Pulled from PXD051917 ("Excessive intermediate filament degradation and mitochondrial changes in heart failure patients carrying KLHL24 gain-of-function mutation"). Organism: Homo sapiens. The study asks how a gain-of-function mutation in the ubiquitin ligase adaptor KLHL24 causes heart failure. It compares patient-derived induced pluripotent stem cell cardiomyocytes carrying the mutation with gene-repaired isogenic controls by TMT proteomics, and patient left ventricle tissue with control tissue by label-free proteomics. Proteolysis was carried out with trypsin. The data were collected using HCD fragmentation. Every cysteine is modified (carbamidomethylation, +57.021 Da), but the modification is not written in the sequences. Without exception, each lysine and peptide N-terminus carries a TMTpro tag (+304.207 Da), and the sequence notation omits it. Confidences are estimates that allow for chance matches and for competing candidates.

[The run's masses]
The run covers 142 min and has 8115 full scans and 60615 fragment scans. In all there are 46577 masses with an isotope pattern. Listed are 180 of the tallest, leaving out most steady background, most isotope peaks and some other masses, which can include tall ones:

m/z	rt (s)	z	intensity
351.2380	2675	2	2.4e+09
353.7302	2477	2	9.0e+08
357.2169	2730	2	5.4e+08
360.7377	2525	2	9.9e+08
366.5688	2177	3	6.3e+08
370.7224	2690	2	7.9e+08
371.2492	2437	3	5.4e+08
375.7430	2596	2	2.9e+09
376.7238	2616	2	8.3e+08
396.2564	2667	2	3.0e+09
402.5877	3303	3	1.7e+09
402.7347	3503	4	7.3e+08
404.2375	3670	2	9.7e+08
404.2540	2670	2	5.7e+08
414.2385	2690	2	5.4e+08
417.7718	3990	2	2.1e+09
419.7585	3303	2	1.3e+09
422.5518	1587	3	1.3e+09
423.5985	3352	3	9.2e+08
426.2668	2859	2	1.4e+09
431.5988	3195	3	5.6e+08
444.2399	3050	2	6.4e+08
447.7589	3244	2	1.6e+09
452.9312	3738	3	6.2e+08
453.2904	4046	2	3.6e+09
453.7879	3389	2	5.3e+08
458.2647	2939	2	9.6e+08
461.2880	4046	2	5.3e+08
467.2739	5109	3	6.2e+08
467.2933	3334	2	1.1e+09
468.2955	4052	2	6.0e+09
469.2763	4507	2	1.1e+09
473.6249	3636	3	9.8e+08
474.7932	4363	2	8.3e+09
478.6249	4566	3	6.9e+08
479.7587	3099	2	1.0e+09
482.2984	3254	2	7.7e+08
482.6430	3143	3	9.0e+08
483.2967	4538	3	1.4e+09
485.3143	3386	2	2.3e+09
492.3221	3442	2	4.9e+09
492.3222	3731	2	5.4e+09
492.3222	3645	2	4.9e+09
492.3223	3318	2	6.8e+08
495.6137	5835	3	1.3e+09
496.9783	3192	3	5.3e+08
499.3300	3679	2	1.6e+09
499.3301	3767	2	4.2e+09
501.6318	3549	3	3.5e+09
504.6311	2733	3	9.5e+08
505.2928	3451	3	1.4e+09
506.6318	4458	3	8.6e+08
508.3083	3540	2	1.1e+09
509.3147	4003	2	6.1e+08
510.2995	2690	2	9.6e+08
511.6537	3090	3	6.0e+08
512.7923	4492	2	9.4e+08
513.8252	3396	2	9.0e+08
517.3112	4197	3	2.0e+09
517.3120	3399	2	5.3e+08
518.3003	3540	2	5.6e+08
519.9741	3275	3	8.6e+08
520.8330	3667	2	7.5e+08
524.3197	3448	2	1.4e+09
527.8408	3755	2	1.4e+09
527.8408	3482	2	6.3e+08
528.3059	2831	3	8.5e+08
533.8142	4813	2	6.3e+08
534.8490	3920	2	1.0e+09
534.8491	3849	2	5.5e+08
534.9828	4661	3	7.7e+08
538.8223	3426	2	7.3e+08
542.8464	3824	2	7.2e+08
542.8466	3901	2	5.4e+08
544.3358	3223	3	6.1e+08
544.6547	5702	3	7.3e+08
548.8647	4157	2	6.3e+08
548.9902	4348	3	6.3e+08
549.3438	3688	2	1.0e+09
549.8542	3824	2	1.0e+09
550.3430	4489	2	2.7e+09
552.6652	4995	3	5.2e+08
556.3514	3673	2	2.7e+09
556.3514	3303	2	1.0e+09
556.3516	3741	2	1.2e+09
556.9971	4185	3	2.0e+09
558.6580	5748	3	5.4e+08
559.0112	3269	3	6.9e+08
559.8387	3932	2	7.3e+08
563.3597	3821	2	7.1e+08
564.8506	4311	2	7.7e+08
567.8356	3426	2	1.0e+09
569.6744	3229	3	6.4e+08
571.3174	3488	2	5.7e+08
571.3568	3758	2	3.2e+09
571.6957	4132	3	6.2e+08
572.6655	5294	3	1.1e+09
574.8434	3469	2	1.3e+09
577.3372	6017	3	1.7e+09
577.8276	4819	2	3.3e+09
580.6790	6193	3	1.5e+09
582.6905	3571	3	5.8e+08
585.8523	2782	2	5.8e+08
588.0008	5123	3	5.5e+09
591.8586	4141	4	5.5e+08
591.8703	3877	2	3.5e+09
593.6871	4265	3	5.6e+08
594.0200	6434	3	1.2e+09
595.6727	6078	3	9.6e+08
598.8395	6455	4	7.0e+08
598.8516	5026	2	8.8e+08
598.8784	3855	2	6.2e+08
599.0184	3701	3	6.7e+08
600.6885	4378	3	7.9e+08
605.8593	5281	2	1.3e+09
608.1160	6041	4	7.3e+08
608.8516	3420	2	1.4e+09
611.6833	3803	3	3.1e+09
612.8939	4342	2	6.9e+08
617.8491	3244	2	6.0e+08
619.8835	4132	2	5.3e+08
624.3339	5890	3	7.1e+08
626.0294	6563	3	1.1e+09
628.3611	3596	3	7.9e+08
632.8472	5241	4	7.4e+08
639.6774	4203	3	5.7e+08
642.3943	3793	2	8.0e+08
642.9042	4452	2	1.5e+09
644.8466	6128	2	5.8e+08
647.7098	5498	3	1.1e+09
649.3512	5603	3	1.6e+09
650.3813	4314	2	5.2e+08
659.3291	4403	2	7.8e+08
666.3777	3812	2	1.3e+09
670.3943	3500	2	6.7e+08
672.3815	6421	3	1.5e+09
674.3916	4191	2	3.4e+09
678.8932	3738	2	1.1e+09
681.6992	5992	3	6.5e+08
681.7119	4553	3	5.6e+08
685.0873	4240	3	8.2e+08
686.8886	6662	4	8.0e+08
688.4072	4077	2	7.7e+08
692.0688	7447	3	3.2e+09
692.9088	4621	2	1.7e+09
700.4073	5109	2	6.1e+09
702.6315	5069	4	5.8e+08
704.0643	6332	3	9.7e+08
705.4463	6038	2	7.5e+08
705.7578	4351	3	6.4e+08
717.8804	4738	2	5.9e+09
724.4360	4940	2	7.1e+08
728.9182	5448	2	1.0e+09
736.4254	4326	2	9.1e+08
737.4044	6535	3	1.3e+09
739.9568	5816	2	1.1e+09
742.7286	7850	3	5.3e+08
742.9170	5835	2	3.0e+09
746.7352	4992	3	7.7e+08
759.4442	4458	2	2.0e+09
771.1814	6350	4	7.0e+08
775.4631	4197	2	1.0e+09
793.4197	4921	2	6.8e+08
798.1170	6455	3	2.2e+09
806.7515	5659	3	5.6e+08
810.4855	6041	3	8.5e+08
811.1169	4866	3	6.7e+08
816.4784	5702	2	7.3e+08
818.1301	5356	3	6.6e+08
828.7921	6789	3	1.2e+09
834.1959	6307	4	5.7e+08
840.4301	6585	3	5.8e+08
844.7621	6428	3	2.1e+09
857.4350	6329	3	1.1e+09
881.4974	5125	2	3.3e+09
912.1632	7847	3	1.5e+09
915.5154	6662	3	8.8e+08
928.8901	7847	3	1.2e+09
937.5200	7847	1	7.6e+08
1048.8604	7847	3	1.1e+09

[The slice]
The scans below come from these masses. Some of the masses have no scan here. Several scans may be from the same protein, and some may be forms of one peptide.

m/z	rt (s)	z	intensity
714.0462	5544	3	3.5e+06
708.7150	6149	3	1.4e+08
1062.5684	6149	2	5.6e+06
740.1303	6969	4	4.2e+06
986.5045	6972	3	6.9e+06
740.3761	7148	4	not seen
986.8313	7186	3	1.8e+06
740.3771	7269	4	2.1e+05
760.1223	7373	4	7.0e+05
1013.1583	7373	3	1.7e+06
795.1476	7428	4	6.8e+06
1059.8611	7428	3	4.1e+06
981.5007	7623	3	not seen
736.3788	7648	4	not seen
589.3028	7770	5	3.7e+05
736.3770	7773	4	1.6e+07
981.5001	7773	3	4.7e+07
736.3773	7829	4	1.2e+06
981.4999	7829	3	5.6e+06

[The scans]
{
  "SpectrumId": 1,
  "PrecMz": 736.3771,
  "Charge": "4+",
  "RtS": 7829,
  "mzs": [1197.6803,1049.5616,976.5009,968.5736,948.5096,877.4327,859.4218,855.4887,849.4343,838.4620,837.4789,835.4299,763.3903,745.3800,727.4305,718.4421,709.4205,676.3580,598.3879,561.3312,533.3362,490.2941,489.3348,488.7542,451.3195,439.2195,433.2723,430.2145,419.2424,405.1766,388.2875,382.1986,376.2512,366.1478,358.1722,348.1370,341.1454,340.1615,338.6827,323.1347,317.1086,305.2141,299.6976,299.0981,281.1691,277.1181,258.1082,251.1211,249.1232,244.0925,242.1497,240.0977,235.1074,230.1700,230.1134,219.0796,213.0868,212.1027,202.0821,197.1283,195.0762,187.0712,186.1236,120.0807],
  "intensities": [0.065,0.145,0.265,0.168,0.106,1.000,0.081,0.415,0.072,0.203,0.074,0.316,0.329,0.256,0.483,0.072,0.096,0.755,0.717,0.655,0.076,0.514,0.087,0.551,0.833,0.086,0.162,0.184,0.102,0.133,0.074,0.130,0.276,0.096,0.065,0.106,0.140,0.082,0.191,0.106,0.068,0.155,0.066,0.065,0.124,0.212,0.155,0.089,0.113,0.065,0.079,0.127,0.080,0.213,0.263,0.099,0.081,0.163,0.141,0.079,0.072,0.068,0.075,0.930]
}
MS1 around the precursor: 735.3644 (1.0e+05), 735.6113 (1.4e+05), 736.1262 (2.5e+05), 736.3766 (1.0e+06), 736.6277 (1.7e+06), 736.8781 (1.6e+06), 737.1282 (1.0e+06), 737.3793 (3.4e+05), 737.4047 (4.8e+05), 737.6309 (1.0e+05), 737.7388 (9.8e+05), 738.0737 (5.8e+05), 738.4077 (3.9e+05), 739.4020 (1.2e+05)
Proposed sequence: AGGAN(deam)SNVFSMFEQTQIQEFK
Assignment confidence: 0.99
Peak identities: {"451.32": "y1", "598.39": "y2", "299.70": "y2++", "727.43": "y3", "855.49": "y4", "968.57": "y5", "1197.68": "y7", "376.25": "b1", "433.27": "b2", "490.29": "b3", "561.33": "b4", "676.36": "b5", "763.39": "b6", "877.43": "b7", "976.50": "b8", "709.42": "y3-H2O", "837.48": "y4-H2O", "838.46": "y4-NH3", "419.24": "y4-H2O++", "745.38": "b6-H2O", "859.42": "b7-H2O", "533.34": "a4", "849.43": "a7", "948.51": "a8", "187.07": "internal AN(deam)", "202.08": "internal SN", "212.10": "internal QT-H2O", "219.08": "internal SM", "230.11": "internal QT", "235.11": "internal FS", "240.10": "internal EQ-H2O", "242.15": "internal QI", "244.09": "internal GAN(deam)", "249.12": "internal FE-CO", "258.11": "internal EQ", "277.12": "internal FE", "299.10": "internal N(deam)SN-H2O", "317.11": "internal N(deam)SN", "340.16": "internal QTQ-H2O", "348.14": "internal FSM-H2O", "358.17": "internal QTQ", "366.15": "internal FSM", "405.18": "internal FEQ", "120.08": "Imm-F", "305.21": "tag ion"}

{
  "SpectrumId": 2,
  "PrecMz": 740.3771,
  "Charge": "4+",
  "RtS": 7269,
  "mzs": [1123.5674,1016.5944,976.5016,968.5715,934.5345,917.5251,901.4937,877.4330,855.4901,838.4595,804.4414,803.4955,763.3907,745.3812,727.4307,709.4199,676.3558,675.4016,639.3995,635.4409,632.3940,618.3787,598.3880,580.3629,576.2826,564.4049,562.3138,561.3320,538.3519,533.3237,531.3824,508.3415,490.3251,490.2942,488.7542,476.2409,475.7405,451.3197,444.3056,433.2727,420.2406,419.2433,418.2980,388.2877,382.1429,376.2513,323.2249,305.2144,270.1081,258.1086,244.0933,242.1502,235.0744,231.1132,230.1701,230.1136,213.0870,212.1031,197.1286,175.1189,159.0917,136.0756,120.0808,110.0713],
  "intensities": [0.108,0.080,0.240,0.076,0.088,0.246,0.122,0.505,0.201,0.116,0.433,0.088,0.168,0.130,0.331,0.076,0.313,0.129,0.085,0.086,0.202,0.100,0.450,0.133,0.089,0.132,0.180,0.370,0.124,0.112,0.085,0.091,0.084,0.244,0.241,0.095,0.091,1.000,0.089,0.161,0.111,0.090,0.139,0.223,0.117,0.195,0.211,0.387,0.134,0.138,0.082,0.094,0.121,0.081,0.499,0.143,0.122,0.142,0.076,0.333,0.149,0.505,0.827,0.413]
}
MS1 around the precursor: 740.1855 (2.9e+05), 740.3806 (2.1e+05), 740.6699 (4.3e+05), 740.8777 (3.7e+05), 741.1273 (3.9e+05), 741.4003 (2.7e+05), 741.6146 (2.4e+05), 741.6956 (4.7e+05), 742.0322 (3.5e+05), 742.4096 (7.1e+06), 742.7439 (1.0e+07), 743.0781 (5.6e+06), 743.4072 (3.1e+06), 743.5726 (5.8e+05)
Against scan 1, the neutral mass is about 16.00 Da heavier. Recurring here: that scan's b6, b7, b8, y1, y2, y3, y4 and y5.
Proposed sequence: AGGAN(deam)SNVFSM(ox)FEQTQIQEFK
Assignment confidence: 0.98
Peak identities: {"451.32": "y1", "598.39": "y2", "727.43": "y3", "855.49": "y4", "968.57": "y5", "376.25": "b1", "433.27": "b2", "490.29": "b3", "561.33": "b4", "676.36": "b5", "763.39": "b6", "877.43": "b7", "976.50": "b8", "1123.57": "b9", "709.42": "y3-H2O", "838.46": "y4-NH3", "419.24": "y4-H2O++", "745.38": "b6-H2O", "212.10": "internal QT-H2O", "230.11": "internal QT", "235.07": "internal SM(ox)", "242.15": "internal QI", "244.09": "internal GAN(deam)", "258.11": "internal EQ", "382.14": "internal FSM(ox)", "120.08": "Imm-F", "305.21": "tag ion"}

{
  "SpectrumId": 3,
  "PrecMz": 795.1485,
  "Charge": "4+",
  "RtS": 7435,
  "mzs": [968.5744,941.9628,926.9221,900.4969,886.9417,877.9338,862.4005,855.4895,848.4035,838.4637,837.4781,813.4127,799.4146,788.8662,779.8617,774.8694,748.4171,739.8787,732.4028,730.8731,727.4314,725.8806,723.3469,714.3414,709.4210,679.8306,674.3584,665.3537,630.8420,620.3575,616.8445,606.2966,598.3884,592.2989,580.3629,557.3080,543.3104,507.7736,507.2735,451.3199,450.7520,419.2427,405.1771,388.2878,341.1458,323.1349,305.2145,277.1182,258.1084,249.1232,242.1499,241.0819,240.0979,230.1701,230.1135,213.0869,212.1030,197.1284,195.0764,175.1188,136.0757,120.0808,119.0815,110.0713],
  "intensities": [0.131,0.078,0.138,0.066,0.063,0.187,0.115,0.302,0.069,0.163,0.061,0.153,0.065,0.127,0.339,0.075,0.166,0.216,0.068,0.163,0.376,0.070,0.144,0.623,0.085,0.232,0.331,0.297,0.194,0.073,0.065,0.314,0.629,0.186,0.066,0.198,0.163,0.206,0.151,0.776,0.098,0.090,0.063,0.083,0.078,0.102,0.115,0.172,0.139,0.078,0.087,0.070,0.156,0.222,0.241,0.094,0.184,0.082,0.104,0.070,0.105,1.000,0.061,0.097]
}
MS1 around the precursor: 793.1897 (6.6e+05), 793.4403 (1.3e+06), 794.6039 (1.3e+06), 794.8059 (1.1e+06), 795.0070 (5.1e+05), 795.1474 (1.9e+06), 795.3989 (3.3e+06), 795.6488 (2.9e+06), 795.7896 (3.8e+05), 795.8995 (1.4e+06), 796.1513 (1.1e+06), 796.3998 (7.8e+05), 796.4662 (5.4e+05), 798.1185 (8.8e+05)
Against scan 1, this peptide measures about 235.09 Da heavier. Shared peaks include that scan's y1, y2, y3, y4 and y5.
Proposed sequence: RAGGANS(ph)NVFSMFEQTQIQEFK
Assignment confidence: 0.95
Peak identities: {"451.32": "y1", "598.39": "y2", "727.43": "y3", "855.49": "y4", "968.57": "y5", "606.30": "b9++", "679.83": "b10++", "723.35": "b11++", "788.87": "b12++", "862.40": "b13++", "926.92": "b14++", "709.42": "y3-H2O", "837.48": "y4-H2O", "838.46": "y4-NH3", "419.24": "y4-H2O++", "900.50": "b7-H3PO4", "450.75": "b7-H3PO4++", "507.77": "b8-H3PO4++", "557.31": "b9-H3PO4++", "630.84": "b10-H3PO4++", "674.36": "b11-H3PO4++", "714.34": "b11-H2O++", "739.88": "b12-H3PO4++", "779.86": "b12-H2O++", "813.41": "b13-H3PO4++", "877.93": "b14-H3PO4++", "941.96": "b15-H3PO4++", "212.10": "internal QT-H2O", "230.11": "internal QT", "240.10": "internal EQ-H2O", "242.15": "internal QI", "249.12": "internal FE-CO", "258.11": "internal EQ", "277.12": "internal FE", "405.18": "internal FEQ", "120.08": "Imm-F", "305.21": "tag ion"}

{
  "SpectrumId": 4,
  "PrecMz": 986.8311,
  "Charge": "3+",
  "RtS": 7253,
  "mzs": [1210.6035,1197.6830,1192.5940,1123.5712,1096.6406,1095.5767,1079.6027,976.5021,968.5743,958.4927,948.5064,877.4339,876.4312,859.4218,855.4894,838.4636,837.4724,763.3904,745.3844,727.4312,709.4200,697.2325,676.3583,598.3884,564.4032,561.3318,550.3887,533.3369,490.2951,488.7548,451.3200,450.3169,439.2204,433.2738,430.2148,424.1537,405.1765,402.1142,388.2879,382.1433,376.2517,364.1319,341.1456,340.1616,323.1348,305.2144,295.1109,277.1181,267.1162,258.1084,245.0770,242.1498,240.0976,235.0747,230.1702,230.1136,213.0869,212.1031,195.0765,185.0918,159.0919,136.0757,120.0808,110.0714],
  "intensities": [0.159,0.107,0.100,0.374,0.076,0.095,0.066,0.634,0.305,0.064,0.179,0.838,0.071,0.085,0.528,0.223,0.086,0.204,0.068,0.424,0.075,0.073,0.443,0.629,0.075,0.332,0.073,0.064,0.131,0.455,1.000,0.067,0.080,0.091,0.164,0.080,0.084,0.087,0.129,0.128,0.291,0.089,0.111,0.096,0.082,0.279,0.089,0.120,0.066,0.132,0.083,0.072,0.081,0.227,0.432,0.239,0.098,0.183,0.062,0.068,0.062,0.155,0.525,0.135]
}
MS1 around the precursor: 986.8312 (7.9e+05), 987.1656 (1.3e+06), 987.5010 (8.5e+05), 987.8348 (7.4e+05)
The same neutral mass as scan 2, at another charge and at about the same time. Shared peaks include scan 2's b7, b8, b9, y1, y2, y3, y4 and y5.
Proposed sequence: AGGAN(deam)SNVFSM(ox)FEQTQIQEFK
Assignment confidence: 0.99
Peak identities: {"451.32": "y1", "598.39": "y2", "727.43": "y3", "855.49": "y4", "968.57": "y5", "1096.64": "y6", "1197.68": "y7", "376.25": "b1", "433.27": "b2", "490.30": "b3", "561.33": "b4", "676.36": "b5", "763.39": "b6", "877.43": "b7", "976.50": "b8", "1123.57": "b9", "1210.60": "b10", "709.42": "y3-H2O", "837.47": "y4-H2O", "838.46": "y4-NH3", "1079.60": "y6-NH3", "745.38": "b6-H2O", "859.42": "b7-H2O", "958.49": "b8-H2O", "1192.59": "b10-H2O", "533.34": "a4", "948.51": "a8", "1095.58": "a9", "212.10": "internal QT-H2O", "230.11": "internal QT", "235.07": "internal SM(ox)", "240.10": "internal EQ-H2O", "242.15": "internal QI", "258.11": "internal EQ", "267.12": "internal M(ox)F-CO", "277.12": "internal FE", "295.11": "internal M(ox)F", "364.13": "internal FSM(ox)-H2O", "382.14": "internal FSM(ox)", "405.18": "internal FEQ", "424.15": "internal M(ox)FE", "120.08": "Imm-F", "305.21": "tag ion"}

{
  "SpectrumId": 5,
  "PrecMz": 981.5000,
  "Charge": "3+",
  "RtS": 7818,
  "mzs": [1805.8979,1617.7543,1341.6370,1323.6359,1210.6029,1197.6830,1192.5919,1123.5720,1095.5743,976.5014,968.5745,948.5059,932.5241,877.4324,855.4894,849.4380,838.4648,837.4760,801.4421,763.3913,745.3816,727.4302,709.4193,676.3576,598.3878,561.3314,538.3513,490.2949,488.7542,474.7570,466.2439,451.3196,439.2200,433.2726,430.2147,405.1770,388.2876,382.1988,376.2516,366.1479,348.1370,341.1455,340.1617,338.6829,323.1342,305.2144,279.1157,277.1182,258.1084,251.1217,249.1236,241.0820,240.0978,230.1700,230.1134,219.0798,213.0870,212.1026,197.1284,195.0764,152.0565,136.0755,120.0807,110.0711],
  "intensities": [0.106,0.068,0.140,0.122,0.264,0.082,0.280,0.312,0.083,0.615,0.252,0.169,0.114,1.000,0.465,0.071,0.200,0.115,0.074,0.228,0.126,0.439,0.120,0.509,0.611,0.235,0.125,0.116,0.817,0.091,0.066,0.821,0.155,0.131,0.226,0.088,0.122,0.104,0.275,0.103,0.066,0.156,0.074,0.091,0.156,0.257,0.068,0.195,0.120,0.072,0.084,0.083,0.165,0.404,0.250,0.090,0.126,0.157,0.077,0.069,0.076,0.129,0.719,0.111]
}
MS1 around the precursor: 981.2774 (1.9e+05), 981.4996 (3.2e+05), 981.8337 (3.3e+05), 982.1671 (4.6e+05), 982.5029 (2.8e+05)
Same neutral mass as scan 1, at another charge and at about the same time. Shared peaks include scan 1's b7, b8, y1, y2, y3, y4, y5 and y7.
Proposed sequence: AGGAN(deam)SNVFSMFEQTQIQEFK
Assignment confidence: 0.99
Peak identities: {"451.32": "y1", "598.39": "y2", "727.43": "y3", "855.49": "y4", "968.57": "y5", "1197.68": "y7", "376.25": "b1", "433.27": "b2", "490.29": "b3", "561.33": "b4", "676.36": "b5", "763.39": "b6", "877.43": "b7", "976.50": "b8", "1123.57": "b9", "1210.60": "b10", "1341.64": "b11", "1617.75": "b13", "709.42": "y3-H2O", "837.48": "y4-H2O", "838.46": "y4-NH3", "745.38": "b6-H2O", "1192.59": "b10-H2O", "1323.64": "b11-H2O", "849.44": "a7", "948.51": "a8", "1095.57": "a9", "212.10": "internal QT-H2O", "219.08": "internal SM", "230.11": "internal QT", "240.10": "internal EQ-H2O", "249.12": "internal FE-CO", "251.12": "internal MF-CO", "258.11": "internal EQ", "277.12": "internal FE", "279.12": "internal MF", "348.14": "internal FSM-H2O", "366.15": "internal FSM", "405.18": "internal FEQ", "120.08": "Imm-F", "305.21": "tag ion"}

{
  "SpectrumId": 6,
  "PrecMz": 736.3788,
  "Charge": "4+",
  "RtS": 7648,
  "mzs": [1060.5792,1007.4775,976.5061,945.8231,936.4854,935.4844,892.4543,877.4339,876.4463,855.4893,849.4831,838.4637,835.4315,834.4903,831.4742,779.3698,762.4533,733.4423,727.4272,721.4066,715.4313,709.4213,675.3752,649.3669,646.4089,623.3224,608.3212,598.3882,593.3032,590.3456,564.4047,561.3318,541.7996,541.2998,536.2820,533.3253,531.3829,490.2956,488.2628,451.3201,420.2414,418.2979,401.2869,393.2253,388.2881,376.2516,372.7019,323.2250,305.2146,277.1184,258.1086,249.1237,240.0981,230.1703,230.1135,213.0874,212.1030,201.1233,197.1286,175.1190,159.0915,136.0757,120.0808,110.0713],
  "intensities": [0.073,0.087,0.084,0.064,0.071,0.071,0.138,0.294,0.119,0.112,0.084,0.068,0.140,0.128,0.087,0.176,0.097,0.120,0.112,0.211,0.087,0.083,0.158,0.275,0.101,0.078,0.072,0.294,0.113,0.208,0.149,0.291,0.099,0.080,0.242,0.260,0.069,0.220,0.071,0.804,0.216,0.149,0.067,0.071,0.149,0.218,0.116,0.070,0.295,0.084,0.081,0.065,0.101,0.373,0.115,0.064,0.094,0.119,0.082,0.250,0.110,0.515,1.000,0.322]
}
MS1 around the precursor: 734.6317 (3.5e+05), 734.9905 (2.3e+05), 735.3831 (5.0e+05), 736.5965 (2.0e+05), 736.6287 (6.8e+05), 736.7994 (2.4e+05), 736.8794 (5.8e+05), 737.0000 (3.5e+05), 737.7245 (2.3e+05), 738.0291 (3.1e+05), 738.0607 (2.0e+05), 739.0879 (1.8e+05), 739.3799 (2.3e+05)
The same precursor as scan 1, but 3 min earlier. A modification may sit on another residue here, which would move the fragments between the two sites. The peaks in common include scan 1's b3, b4, b7, b8, y1, y2, y3 and y4.
Proposed sequence: AGGANSN(deam)VFSMFEQTQIQEFK
Assignment confidence: 0.70
Close rivals: AGGANSNVFSMFEQTQIQEFK isolated at M+1 (confidence 0.10); something unlisted (confidence 0.20)
Either deamidation, or the instrument picked a heavier isotope.
Peak identities, taking the likeliest candidate: {"451.32": "y1", "598.39": "y2", "727.43": "y3", "855.49": "y4", "376.25": "b1", "490.30": "b3", "561.33": "b4", "675.38": "b5", "877.43": "b7", "976.51": "b8", "709.42": "y3-H2O", "838.46": "y4-NH3", "120.08": "Imm-F", "305.21": "tag ion"}

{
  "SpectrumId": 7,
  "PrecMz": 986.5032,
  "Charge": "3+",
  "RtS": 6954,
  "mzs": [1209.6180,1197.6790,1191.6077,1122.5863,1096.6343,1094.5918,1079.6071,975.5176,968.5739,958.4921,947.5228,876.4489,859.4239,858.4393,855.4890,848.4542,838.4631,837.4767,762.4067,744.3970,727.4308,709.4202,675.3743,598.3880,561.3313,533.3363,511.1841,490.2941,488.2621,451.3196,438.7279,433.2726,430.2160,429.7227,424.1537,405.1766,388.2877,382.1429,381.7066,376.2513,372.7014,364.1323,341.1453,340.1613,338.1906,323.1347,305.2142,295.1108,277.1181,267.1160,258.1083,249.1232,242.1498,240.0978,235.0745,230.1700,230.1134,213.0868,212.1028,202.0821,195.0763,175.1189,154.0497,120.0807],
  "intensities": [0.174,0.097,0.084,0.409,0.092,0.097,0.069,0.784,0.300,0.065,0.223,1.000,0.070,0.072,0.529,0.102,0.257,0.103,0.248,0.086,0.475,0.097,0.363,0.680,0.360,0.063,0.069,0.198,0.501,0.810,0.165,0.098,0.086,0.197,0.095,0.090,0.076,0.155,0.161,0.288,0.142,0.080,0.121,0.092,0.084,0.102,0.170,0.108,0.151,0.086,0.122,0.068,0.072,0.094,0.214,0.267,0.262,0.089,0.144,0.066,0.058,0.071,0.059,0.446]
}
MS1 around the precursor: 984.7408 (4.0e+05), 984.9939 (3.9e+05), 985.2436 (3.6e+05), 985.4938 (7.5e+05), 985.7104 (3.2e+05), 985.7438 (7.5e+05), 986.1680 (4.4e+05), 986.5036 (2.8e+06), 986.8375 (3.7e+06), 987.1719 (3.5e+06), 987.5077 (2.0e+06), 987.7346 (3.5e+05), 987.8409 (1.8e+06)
Compared with scan 4, the neutral mass is about 0.98 Da lighter. The peaks in common include that scan's b4, y1, y2, y3, y4, y5, y6 and y7. Shifted by that mass: scan 4's b5 to 675.37, b6 to 762.41, b7 to 876.45, b8 to 975.52, b9 to 1122.59.
Proposed sequence: AGGANSNVFSM(ox)FEQTQIQEFK
Assignment confidence: 0.99
Peak identities: {"451.32": "y1", "598.39": "y2", "727.43": "y3", "855.49": "y4", "968.57": "y5", "1096.63": "y6", "1197.68": "y7", "376.25": "b1", "433.27": "b2", "490.29": "b3", "561.33": "b4", "675.37": "b5", "762.41": "b6", "876.45": "b7", "975.52": "b8", "1122.59": "b9", "1209.62": "b10", "709.42": "y3-H2O", "837.48": "y4-H2O", "838.46": "y4-NH3", "1079.61": "y6-NH3", "744.40": "b6-H2O", "858.44": "b7-H2O", "859.42": "b7-NH3", "958.49": "b8-NH3", "1191.61": "b10-H2O", "533.34": "a4", "848.45": "a7", "947.52": "a8", "1094.59": "a9", "202.08": "internal NS", "212.10": "internal QT-H2O", "230.11": "internal QT", "235.07": "internal SM(ox)", "240.10": "internal EQ-H2O", "242.15": "internal QI", "249.12": "internal FE-CO", "258.11": "internal EQ", "267.12": "internal M(ox)F-CO", "277.12": "internal FE", "295.11": "internal M(ox)F", "364.13": "internal FSM(ox)-H2O", "382.14": "internal FSM(ox)", "405.18": "internal FEQ", "424.15": "internal M(ox)FE", "511.18": "internal SM(ox)FE", "120.08": "Imm-F", "305.21": "tag ion"}

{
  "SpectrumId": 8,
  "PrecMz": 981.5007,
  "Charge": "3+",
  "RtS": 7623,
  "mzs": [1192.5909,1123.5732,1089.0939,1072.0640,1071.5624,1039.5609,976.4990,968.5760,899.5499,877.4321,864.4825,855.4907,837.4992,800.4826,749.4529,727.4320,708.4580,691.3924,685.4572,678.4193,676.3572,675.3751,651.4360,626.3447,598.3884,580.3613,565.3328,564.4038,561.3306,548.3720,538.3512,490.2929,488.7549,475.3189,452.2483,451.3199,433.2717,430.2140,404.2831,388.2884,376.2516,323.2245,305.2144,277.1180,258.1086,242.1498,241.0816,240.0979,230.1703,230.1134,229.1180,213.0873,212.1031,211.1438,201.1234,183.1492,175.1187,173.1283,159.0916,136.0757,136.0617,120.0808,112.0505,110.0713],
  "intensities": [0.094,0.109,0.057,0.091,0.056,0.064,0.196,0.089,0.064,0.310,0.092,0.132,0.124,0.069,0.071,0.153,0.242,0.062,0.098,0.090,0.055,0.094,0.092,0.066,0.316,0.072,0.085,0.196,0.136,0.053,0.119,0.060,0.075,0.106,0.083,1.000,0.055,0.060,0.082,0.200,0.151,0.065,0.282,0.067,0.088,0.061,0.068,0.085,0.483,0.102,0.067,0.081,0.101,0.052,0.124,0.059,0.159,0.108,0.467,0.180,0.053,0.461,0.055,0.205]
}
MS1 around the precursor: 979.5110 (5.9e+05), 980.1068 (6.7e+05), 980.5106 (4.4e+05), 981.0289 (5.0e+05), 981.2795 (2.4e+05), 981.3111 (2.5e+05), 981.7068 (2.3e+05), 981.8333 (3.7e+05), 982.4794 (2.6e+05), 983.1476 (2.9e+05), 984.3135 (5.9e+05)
The same neutral mass as scan 1, at another charge, but 3 min earlier. A modification may sit on another residue here, which would move the fragments between the two sites. The peaks in common include scan 1's b4, b7, b8, y1, y2, y3, y4 and y5.
Proposed sequence: AGGANSN(deam)VFSMFEQTQIQEFK
Assignment confidence: 0.55
Close rivals: AGGAN(deam)SNVFSMFEQTQIQEFK (confidence 0.40)
Too few site-determining ions to place the modification firmly.
Peak identities, taking the likeliest candidate: {"451.32": "y1", "598.39": "y2", "727.43": "y3", "855.49": "y4", "968.58": "y5", "376.25": "b1", "433.27": "b2", "490.29": "b3", "561.33": "b4", "675.38": "b5", "877.43": "b7", "976.50": "b8", "1123.57": "b9", "1192.59": "b10-H2O", "120.08": "Imm-F", "305.21": "tag ion"}

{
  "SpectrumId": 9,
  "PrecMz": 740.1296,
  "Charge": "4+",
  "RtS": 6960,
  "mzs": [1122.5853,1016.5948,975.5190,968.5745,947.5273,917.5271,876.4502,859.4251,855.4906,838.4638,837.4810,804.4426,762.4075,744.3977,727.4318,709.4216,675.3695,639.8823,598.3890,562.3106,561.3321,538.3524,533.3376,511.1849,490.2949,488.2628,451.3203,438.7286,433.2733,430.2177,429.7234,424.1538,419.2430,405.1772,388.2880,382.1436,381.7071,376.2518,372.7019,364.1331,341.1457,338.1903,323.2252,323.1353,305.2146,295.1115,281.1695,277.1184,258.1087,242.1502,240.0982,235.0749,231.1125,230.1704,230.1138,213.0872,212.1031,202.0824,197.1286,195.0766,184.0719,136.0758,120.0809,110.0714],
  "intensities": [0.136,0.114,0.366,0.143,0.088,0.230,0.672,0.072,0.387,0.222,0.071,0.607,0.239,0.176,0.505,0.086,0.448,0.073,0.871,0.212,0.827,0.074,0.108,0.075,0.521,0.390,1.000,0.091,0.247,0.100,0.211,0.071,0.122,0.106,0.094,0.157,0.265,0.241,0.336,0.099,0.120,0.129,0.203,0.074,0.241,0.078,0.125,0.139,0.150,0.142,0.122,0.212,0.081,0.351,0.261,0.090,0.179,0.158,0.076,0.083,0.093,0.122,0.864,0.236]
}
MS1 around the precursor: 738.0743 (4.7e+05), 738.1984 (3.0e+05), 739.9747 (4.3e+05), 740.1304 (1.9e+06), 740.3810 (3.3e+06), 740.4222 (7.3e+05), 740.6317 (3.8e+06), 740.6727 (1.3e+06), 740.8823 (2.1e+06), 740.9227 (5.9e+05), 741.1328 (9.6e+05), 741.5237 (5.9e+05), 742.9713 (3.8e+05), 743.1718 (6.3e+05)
Same neutral mass as scan 7, in a different charge state and at about the same time. Shared peaks include that scan's b7, b8, b9, y1, y2, y3, y4 and y5.
Proposed sequence: AGGANSNVFSM(ox)FEQTQIQEFK
Assignment confidence: 0.99
Peak identities: {"451.32": "y1", "598.39": "y2", "727.43": "y3", "855.49": "y4", "968.57": "y5", "376.25": "b1", "433.27": "b2", "490.29": "b3", "561.33": "b4", "675.37": "b5", "762.41": "b6", "876.45": "b7", "975.52": "b8", "1122.59": "b9", "709.42": "y3-H2O", "837.48": "y4-H2O", "838.46": "y4-NH3", "419.24": "y4-H2O++", "744.40": "b6-H2O", "859.43": "b7-NH3", "533.34": "a4", "947.53": "a8", "184.07": "internal NS-H2O", "202.08": "internal NS", "212.10": "internal QT-H2O", "230.11": "internal QT", "235.07": "internal SM(ox)", "240.10": "internal EQ-H2O", "242.15": "internal QI", "258.11": "internal EQ", "277.12": "internal FE", "295.11": "internal M(ox)F", "364.13": "internal FSM(ox)-H2O", "382.14": "internal FSM(ox)", "405.18": "internal FEQ", "424.15": "internal M(ox)FE", "511.18": "internal SM(ox)FE", "120.08": "Imm-F", "305.21": "tag ion"}

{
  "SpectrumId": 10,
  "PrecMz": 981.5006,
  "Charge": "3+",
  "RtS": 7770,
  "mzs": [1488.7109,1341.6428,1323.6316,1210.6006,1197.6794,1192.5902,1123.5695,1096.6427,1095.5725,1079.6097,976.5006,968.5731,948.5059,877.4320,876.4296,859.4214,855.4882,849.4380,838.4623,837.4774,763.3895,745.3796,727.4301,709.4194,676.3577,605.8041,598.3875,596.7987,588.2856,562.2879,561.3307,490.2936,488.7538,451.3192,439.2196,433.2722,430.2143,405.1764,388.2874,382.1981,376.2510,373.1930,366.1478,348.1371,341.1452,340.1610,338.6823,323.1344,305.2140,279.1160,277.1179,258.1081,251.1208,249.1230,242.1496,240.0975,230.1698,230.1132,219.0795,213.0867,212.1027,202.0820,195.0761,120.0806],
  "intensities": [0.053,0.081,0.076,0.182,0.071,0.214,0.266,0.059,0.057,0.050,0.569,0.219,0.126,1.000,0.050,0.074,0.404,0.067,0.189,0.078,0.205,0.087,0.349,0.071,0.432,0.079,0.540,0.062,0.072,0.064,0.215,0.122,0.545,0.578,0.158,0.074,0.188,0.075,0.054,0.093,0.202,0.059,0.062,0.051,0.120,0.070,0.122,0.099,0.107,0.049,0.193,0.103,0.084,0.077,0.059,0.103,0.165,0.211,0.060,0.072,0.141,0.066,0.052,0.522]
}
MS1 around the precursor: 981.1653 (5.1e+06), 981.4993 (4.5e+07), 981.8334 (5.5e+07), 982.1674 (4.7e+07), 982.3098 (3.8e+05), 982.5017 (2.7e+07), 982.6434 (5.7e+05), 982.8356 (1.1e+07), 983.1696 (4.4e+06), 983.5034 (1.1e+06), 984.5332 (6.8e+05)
The same neutral mass as scan 1, in a different charge state. Shared peaks include scan 1's b7, b8, y1, y2, y3, y4, y5 and y7.
Proposed sequence: AGGAN(deam)SNVFSMFEQTQIQEFK
Assignment confidence: 0.99
Peak identities: {"451.32": "y1", "598.39": "y2", "727.43": "y3", "855.49": "y4", "968.57": "y5", "1197.68": "y7", "376.25": "b1", "433.27": "b2", "490.29": "b3", "561.33": "b4", "676.36": "b5", "763.39": "b6", "877.43": "b7", "976.50": "b8", "1123.57": "b9", "1210.60": "b10", "1341.64": "b11", "1488.71": "b12", "709.42": "y3-H2O", "837.48": "y4-H2O", "838.46": "y4-NH3", "1079.61": "y6-NH3", "745.38": "b6-H2O", "859.42": "b7-H2O", "1192.59": "b10-H2O", "1323.63": "b11-H2O", "849.44": "a7", "948.51": "a8", "1095.57": "a9", "202.08": "internal SN", "212.10": "internal QT-H2O", "219.08": "internal SM", "230.11": "internal QT", "240.10": "internal EQ-H2O", "242.15": "internal QI", "249.12": "internal FE-CO", "251.12": "internal MF-CO", "258.11": "internal EQ", "277.12": "internal FE", "279.12": "internal MF", "348.14": "internal FSM-H2O", "366.15": "internal FSM", "405.18": "internal FEQ", "120.08": "Imm-F", "305.21": "tag ion"}

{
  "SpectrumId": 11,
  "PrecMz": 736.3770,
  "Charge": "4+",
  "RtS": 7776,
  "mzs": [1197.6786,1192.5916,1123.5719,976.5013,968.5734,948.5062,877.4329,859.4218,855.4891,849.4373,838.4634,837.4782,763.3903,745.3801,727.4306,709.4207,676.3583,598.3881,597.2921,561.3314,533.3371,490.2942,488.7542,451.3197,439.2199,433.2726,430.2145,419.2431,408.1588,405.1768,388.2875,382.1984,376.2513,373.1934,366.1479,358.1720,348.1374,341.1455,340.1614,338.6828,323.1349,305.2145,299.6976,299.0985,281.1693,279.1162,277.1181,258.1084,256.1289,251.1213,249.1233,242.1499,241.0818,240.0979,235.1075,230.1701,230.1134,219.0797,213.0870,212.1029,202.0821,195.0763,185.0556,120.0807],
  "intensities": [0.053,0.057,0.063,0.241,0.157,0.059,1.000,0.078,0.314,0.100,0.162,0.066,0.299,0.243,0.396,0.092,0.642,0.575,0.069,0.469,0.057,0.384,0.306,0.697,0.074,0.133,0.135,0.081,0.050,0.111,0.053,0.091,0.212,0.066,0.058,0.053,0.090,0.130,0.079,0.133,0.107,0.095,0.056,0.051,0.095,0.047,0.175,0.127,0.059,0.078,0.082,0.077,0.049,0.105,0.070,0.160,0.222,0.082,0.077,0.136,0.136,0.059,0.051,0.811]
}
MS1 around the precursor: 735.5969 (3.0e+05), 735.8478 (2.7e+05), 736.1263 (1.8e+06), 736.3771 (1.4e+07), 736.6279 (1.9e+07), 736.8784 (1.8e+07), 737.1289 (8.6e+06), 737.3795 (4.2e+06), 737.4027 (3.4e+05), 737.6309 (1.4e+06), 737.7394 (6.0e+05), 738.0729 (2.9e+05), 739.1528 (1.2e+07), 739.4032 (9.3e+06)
The same precursor as scan 1. Shared peaks include that scan's b8, y1, y2, y2++, y3, y4, y5 and y7.
Proposed sequence: AGGAN(deam)SNVFSMFEQTQIQEFK
Assignment confidence: 0.99
Peak identities: {"451.32": "y1", "598.39": "y2", "299.70": "y2++", "727.43": "y3", "855.49": "y4", "968.57": "y5", "1197.68": "y7", "376.25": "b1", "433.27": "b2", "490.29": "b3", "561.33": "b4", "676.36": "b5", "763.39": "b6", "877.43": "b7", "976.50": "b8", "1123.57": "b9", "709.42": "y3-H2O", "837.48": "y4-H2O", "838.46": "y4-NH3", "419.24": "y4-H2O++", "745.38": "b6-H2O", "859.42": "b7-H2O", "1192.59": "b10-H2O", "533.34": "a4", "849.44": "a7", "948.51": "a8", "202.08": "internal SN", "212.10": "internal QT-H2O", "219.08": "internal SM", "230.11": "internal QT", "235.11": "internal FS", "240.10": "internal EQ-H2O", "242.15": "internal QI", "249.12": "internal FE-CO", "251.12": "internal MF-CO", "258.11": "internal EQ", "277.12": "internal FE", "279.12": "internal MF", "340.16": "internal QTQ-H2O", "348.14": "internal FSM-H2O", "358.17": "internal QTQ", "366.15": "internal FSM", "405.18": "internal FEQ", "408.16": "internal MFE", "120.08": "Imm-F", "305.21": "tag ion"}

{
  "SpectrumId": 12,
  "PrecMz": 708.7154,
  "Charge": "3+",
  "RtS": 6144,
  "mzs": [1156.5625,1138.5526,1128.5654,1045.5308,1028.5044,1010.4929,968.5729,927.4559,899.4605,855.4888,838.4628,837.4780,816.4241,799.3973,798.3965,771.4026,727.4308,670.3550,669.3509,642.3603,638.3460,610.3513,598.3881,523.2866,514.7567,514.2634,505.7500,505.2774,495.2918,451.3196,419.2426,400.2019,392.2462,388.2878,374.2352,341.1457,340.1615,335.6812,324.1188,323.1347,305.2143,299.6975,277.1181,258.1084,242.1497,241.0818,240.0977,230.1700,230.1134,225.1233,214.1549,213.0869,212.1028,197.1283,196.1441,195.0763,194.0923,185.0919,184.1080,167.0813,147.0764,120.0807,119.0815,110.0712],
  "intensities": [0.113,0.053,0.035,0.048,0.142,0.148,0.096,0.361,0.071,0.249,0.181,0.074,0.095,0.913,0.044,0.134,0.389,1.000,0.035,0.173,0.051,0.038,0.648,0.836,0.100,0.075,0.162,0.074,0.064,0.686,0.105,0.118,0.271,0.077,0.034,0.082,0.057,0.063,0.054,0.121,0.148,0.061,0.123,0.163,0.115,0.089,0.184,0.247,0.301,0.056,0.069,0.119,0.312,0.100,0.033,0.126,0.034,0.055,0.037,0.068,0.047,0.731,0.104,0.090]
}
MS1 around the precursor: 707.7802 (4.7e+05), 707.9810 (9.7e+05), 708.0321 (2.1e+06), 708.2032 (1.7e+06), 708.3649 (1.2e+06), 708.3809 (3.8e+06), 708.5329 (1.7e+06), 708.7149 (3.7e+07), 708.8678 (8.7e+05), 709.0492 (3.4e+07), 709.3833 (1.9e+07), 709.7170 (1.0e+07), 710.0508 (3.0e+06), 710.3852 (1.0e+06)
Relative to scan 5, this peptide measures about 818.35 Da lighter. The peaks in common include that scan's y1, y2, y3, y4 and y5. Shifted by that mass: scan 5's b10 to 392.25 (b1 here), b11 to 523.29 (b2 here), b13 to 799.40 (b4 here).
Proposed sequence: SMFEQTQIQEFK
Assignment confidence: 0.99
Peak identities: {"451.32": "y1", "598.39": "y2", "299.70": "y2++", "727.43": "y3", "855.49": "y4", "968.57": "y5", "392.25": "b1", "523.29": "b2", "670.36": "b3", "799.40": "b4", "927.46": "b5", "1028.50": "b6", "1156.56": "b7", "837.48": "y4-H2O", "838.46": "y4-NH3", "419.24": "y4-H2O++", "505.28": "b2-H2O", "1010.49": "b6-H2O", "1138.55": "b7-H2O", "495.29": "a2", "642.36": "a3", "771.40": "a4", "899.46": "a5", "1128.57": "a7", "212.10": "internal QT-H2O", "214.15": "internal QI-CO", "230.11": "internal QT", "240.10": "internal EQ-H2O", "242.15": "internal QI", "258.11": "internal EQ", "277.12": "internal FE", "120.08": "Imm-F", "305.21": "tag ion"}

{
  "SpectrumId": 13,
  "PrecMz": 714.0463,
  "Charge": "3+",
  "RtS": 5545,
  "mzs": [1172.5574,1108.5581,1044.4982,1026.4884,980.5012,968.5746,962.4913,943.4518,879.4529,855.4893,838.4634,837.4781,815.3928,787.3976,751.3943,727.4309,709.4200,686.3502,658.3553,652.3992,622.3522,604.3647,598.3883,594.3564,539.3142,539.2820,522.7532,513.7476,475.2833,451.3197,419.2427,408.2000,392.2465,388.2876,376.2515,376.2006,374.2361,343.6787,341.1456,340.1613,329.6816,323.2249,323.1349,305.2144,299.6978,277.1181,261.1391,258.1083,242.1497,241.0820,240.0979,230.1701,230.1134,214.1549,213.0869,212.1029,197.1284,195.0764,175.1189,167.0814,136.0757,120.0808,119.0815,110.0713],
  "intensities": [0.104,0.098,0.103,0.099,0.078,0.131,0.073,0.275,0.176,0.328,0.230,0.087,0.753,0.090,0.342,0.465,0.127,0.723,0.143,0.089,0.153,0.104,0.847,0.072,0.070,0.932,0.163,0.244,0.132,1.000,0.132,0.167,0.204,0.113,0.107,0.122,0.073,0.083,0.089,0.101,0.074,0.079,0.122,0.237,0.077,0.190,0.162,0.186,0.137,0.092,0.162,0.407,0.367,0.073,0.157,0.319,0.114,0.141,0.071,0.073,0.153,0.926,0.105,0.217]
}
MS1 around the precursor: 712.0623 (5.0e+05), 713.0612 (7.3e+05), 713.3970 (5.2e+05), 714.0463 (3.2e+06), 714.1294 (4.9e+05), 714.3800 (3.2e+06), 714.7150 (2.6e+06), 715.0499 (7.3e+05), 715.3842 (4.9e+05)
Compared with scan 12, the neutral mass is about 15.99 Da heavier. The peaks in common include that scan's b1, y1, y2, y2++, y3, y4 and y5. Moved by the same mass: that scan's b2 to 539.28, b3 to 686.35, b4 to 815.39, b5 to 943.45, b6 to 1044.50.
Proposed sequence: SM(ox)FEQTQIQEFK
Assignment confidence: 0.99
Peak identities: {"451.32": "y1", "598.39": "y2", "299.70": "y2++", "727.43": "y3", "855.49": "y4", "968.57": "y5", "392.25": "b1", "539.28": "b2", "686.35": "b3", "815.39": "b4", "943.45": "b5", "1044.50": "b6", "1172.56": "b7", "709.42": "y3-H2O", "837.48": "y4-H2O", "838.46": "y4-NH3", "419.24": "y4-H2O++", "475.28": "b2-CH4SO", "622.35": "b3-CH4SO", "751.39": "b4-CH4SO", "879.45": "b5-CH4SO", "980.50": "b6-CH4SO", "1026.49": "b6-H2O", "1108.56": "b7-CH4SO", "658.36": "a3", "787.40": "a4", "212.10": "internal QT-H2O", "214.15": "internal QI-CO", "230.11": "internal QT", "240.10": "internal EQ-H2O", "242.15": "internal QI", "258.11": "internal EQ", "277.12": "internal FE", "120.08": "Imm-F", "305.21": "tag ion"}

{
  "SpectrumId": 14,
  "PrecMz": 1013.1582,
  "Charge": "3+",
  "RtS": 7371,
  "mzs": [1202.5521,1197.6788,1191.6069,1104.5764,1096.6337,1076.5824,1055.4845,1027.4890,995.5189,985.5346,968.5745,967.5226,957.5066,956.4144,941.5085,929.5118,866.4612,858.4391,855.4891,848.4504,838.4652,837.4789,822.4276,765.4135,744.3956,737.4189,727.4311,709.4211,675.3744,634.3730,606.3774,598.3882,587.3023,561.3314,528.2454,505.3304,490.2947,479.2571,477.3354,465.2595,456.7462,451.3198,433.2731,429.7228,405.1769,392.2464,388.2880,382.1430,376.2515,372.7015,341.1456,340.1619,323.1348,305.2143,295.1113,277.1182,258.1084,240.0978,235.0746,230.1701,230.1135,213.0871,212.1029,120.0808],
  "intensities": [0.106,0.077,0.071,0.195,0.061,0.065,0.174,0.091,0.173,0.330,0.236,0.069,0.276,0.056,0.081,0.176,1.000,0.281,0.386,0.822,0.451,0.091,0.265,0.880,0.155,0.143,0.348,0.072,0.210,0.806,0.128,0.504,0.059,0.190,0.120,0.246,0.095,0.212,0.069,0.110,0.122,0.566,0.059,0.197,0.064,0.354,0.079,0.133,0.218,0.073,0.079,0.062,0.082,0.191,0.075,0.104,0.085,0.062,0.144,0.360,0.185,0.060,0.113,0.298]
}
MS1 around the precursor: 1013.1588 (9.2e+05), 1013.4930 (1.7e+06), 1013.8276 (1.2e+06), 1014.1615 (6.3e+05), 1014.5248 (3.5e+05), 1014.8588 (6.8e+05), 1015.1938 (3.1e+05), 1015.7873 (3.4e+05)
Against scan 9, the neutral mass is about 79.96 Da heavier. Recurring here: scan 9's b3, b4, b5, y1, y2, y3, y4 and y5. Shifted by that mass: that scan's b7 to 956.41, b8 to 1055.48, b9 to 1202.55.
Proposed sequence: AGGANS(ph)NVFSM(ox)FEQTQIQEFK
Assignment confidence: 0.99
Peak identities: {"451.32": "y1", "598.39": "y2", "727.43": "y3", "855.49": "y4", "968.57": "y5", "1096.63": "y6", "1197.68": "y7", "376.25": "b1", "433.27": "b2", "490.29": "b3", "561.33": "b4", "675.37": "b5", "956.41": "b7", "1055.48": "b8", "1202.55": "b9", "709.42": "y3-H2O", "837.48": "y4-H2O", "838.47": "y4-NH3", "744.40": "b6-H3PO4", "858.44": "b7-H3PO4", "957.51": "b8-H3PO4", "1104.58": "b9-H3PO4", "1191.61": "b10-H3PO4", "1027.49": "a8", "382.14": "internal FSM(ox)", "405.18": "internal FEQ", "120.08": "Imm-F", "305.21": "tag ion"}

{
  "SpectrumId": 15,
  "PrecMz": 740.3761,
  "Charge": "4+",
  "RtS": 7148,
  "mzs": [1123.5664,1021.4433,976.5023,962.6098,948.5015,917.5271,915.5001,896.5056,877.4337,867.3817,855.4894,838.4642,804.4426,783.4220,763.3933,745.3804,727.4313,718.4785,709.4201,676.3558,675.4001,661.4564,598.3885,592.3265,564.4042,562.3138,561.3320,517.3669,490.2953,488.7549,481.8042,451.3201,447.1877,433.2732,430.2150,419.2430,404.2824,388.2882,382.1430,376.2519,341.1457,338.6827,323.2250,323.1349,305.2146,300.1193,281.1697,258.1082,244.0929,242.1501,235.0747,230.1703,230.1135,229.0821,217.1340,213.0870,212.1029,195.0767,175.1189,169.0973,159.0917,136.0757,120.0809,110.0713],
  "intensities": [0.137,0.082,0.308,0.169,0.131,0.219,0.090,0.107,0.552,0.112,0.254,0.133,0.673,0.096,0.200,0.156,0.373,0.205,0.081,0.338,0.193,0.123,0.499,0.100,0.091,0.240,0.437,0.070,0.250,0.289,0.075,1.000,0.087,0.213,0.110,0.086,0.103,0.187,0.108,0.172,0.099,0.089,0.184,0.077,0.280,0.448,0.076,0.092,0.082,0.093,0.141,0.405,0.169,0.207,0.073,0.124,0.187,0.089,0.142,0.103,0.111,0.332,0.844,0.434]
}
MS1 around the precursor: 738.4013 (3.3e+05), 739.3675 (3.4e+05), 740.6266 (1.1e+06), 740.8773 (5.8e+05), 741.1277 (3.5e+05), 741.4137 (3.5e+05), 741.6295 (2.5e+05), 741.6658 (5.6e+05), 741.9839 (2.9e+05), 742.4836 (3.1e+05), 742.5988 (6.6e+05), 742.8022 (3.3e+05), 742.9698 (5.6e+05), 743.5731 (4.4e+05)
The same neutral mass as scan 4, in a different charge state, but 2 min earlier. Recurring here: scan 4's b6, b7, b8, b9, y1, y2, y3 and y4.
Proposed sequence: AGGAN(deam)SNVFSM(ox)FEQTQIQEFK
Assignment confidence: 0.99
Peak identities: {"451.32": "y1", "598.39": "y2", "727.43": "y3", "855.49": "y4", "376.25": "b1", "433.27": "b2", "490.30": "b3", "561.33": "b4", "676.36": "b5", "763.39": "b6", "877.43": "b7", "976.50": "b8", "1123.57": "b9", "709.42": "y3-H2O", "838.46": "y4-NH3", "419.24": "y4-H2O++", "745.38": "b6-H2O", "948.50": "a8", "212.10": "internal QT-H2O", "230.11": "internal QT", "235.07": "internal SM(ox)", "242.15": "internal QI", "244.09": "internal GAN(deam)", "258.11": "internal EQ", "382.14": "internal FSM(ox)", "120.08": "Imm-F", "305.21": "tag ion"}

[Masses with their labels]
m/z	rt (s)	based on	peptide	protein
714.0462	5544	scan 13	SM(ox)FEQTQIQEFK	MYL2
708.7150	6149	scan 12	SMFEQTQIQEFK	MYL2
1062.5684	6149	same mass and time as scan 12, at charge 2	SMFEQTQIQEFK	MYL2
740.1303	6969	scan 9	AGGANSNVFSM(ox)FEQTQIQEFK	MYL2
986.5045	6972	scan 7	AGGANSNVFSM(ox)FEQTQIQEFK	MYL2
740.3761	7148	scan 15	AGGAN(deam)SNVFSM(ox)FEQTQIQEFK	MYL2
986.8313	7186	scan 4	AGGAN(deam)SNVFSM(ox)FEQTQIQEFK	MYL2
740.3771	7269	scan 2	AGGAN(deam)SNVFSM(ox)FEQTQIQEFK	MYL2
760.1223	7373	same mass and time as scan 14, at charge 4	AGGANS(ph)NVFSM(ox)FEQTQIQEFK	MYL2
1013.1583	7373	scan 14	AGGANS(ph)NVFSM(ox)FEQTQIQEFK	MYL2
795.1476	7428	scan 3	RAGGANS(ph)NVFSMFEQTQIQEFK	MYL2
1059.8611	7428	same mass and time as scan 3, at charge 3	RAGGANS(ph)NVFSMFEQTQIQEFK	MYL2
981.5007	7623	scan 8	AGGANSN(deam)VFSMFEQTQIQEFK (site uncertain)	MYL2
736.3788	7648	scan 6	AGGANSN(deam)VFSMFEQTQIQEFK (uncertain)	MYL2
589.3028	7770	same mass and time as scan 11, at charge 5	AGGAN(deam)SNVFSMFEQTQIQEFK	MYL2
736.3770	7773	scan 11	AGGAN(deam)SNVFSMFEQTQIQEFK	MYL2
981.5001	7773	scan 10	AGGAN(deam)SNVFSMFEQTQIQEFK	MYL2
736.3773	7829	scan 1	AGGAN(deam)SNVFSMFEQTQIQEFK	MYL2
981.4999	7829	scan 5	AGGAN(deam)SNVFSMFEQTQIQEFK	MYL2

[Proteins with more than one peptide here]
- Scans 1, 2, 3, 4, 5, 6, 7, 8, 9, 10, 11, 12, 13, 14 and 15: 3 peptides of Myosin regulatory light chain 2, ventricular/cardiac muscle isoform (MYL2, P10916). These scans cover residues 9-30 of its 166 residues.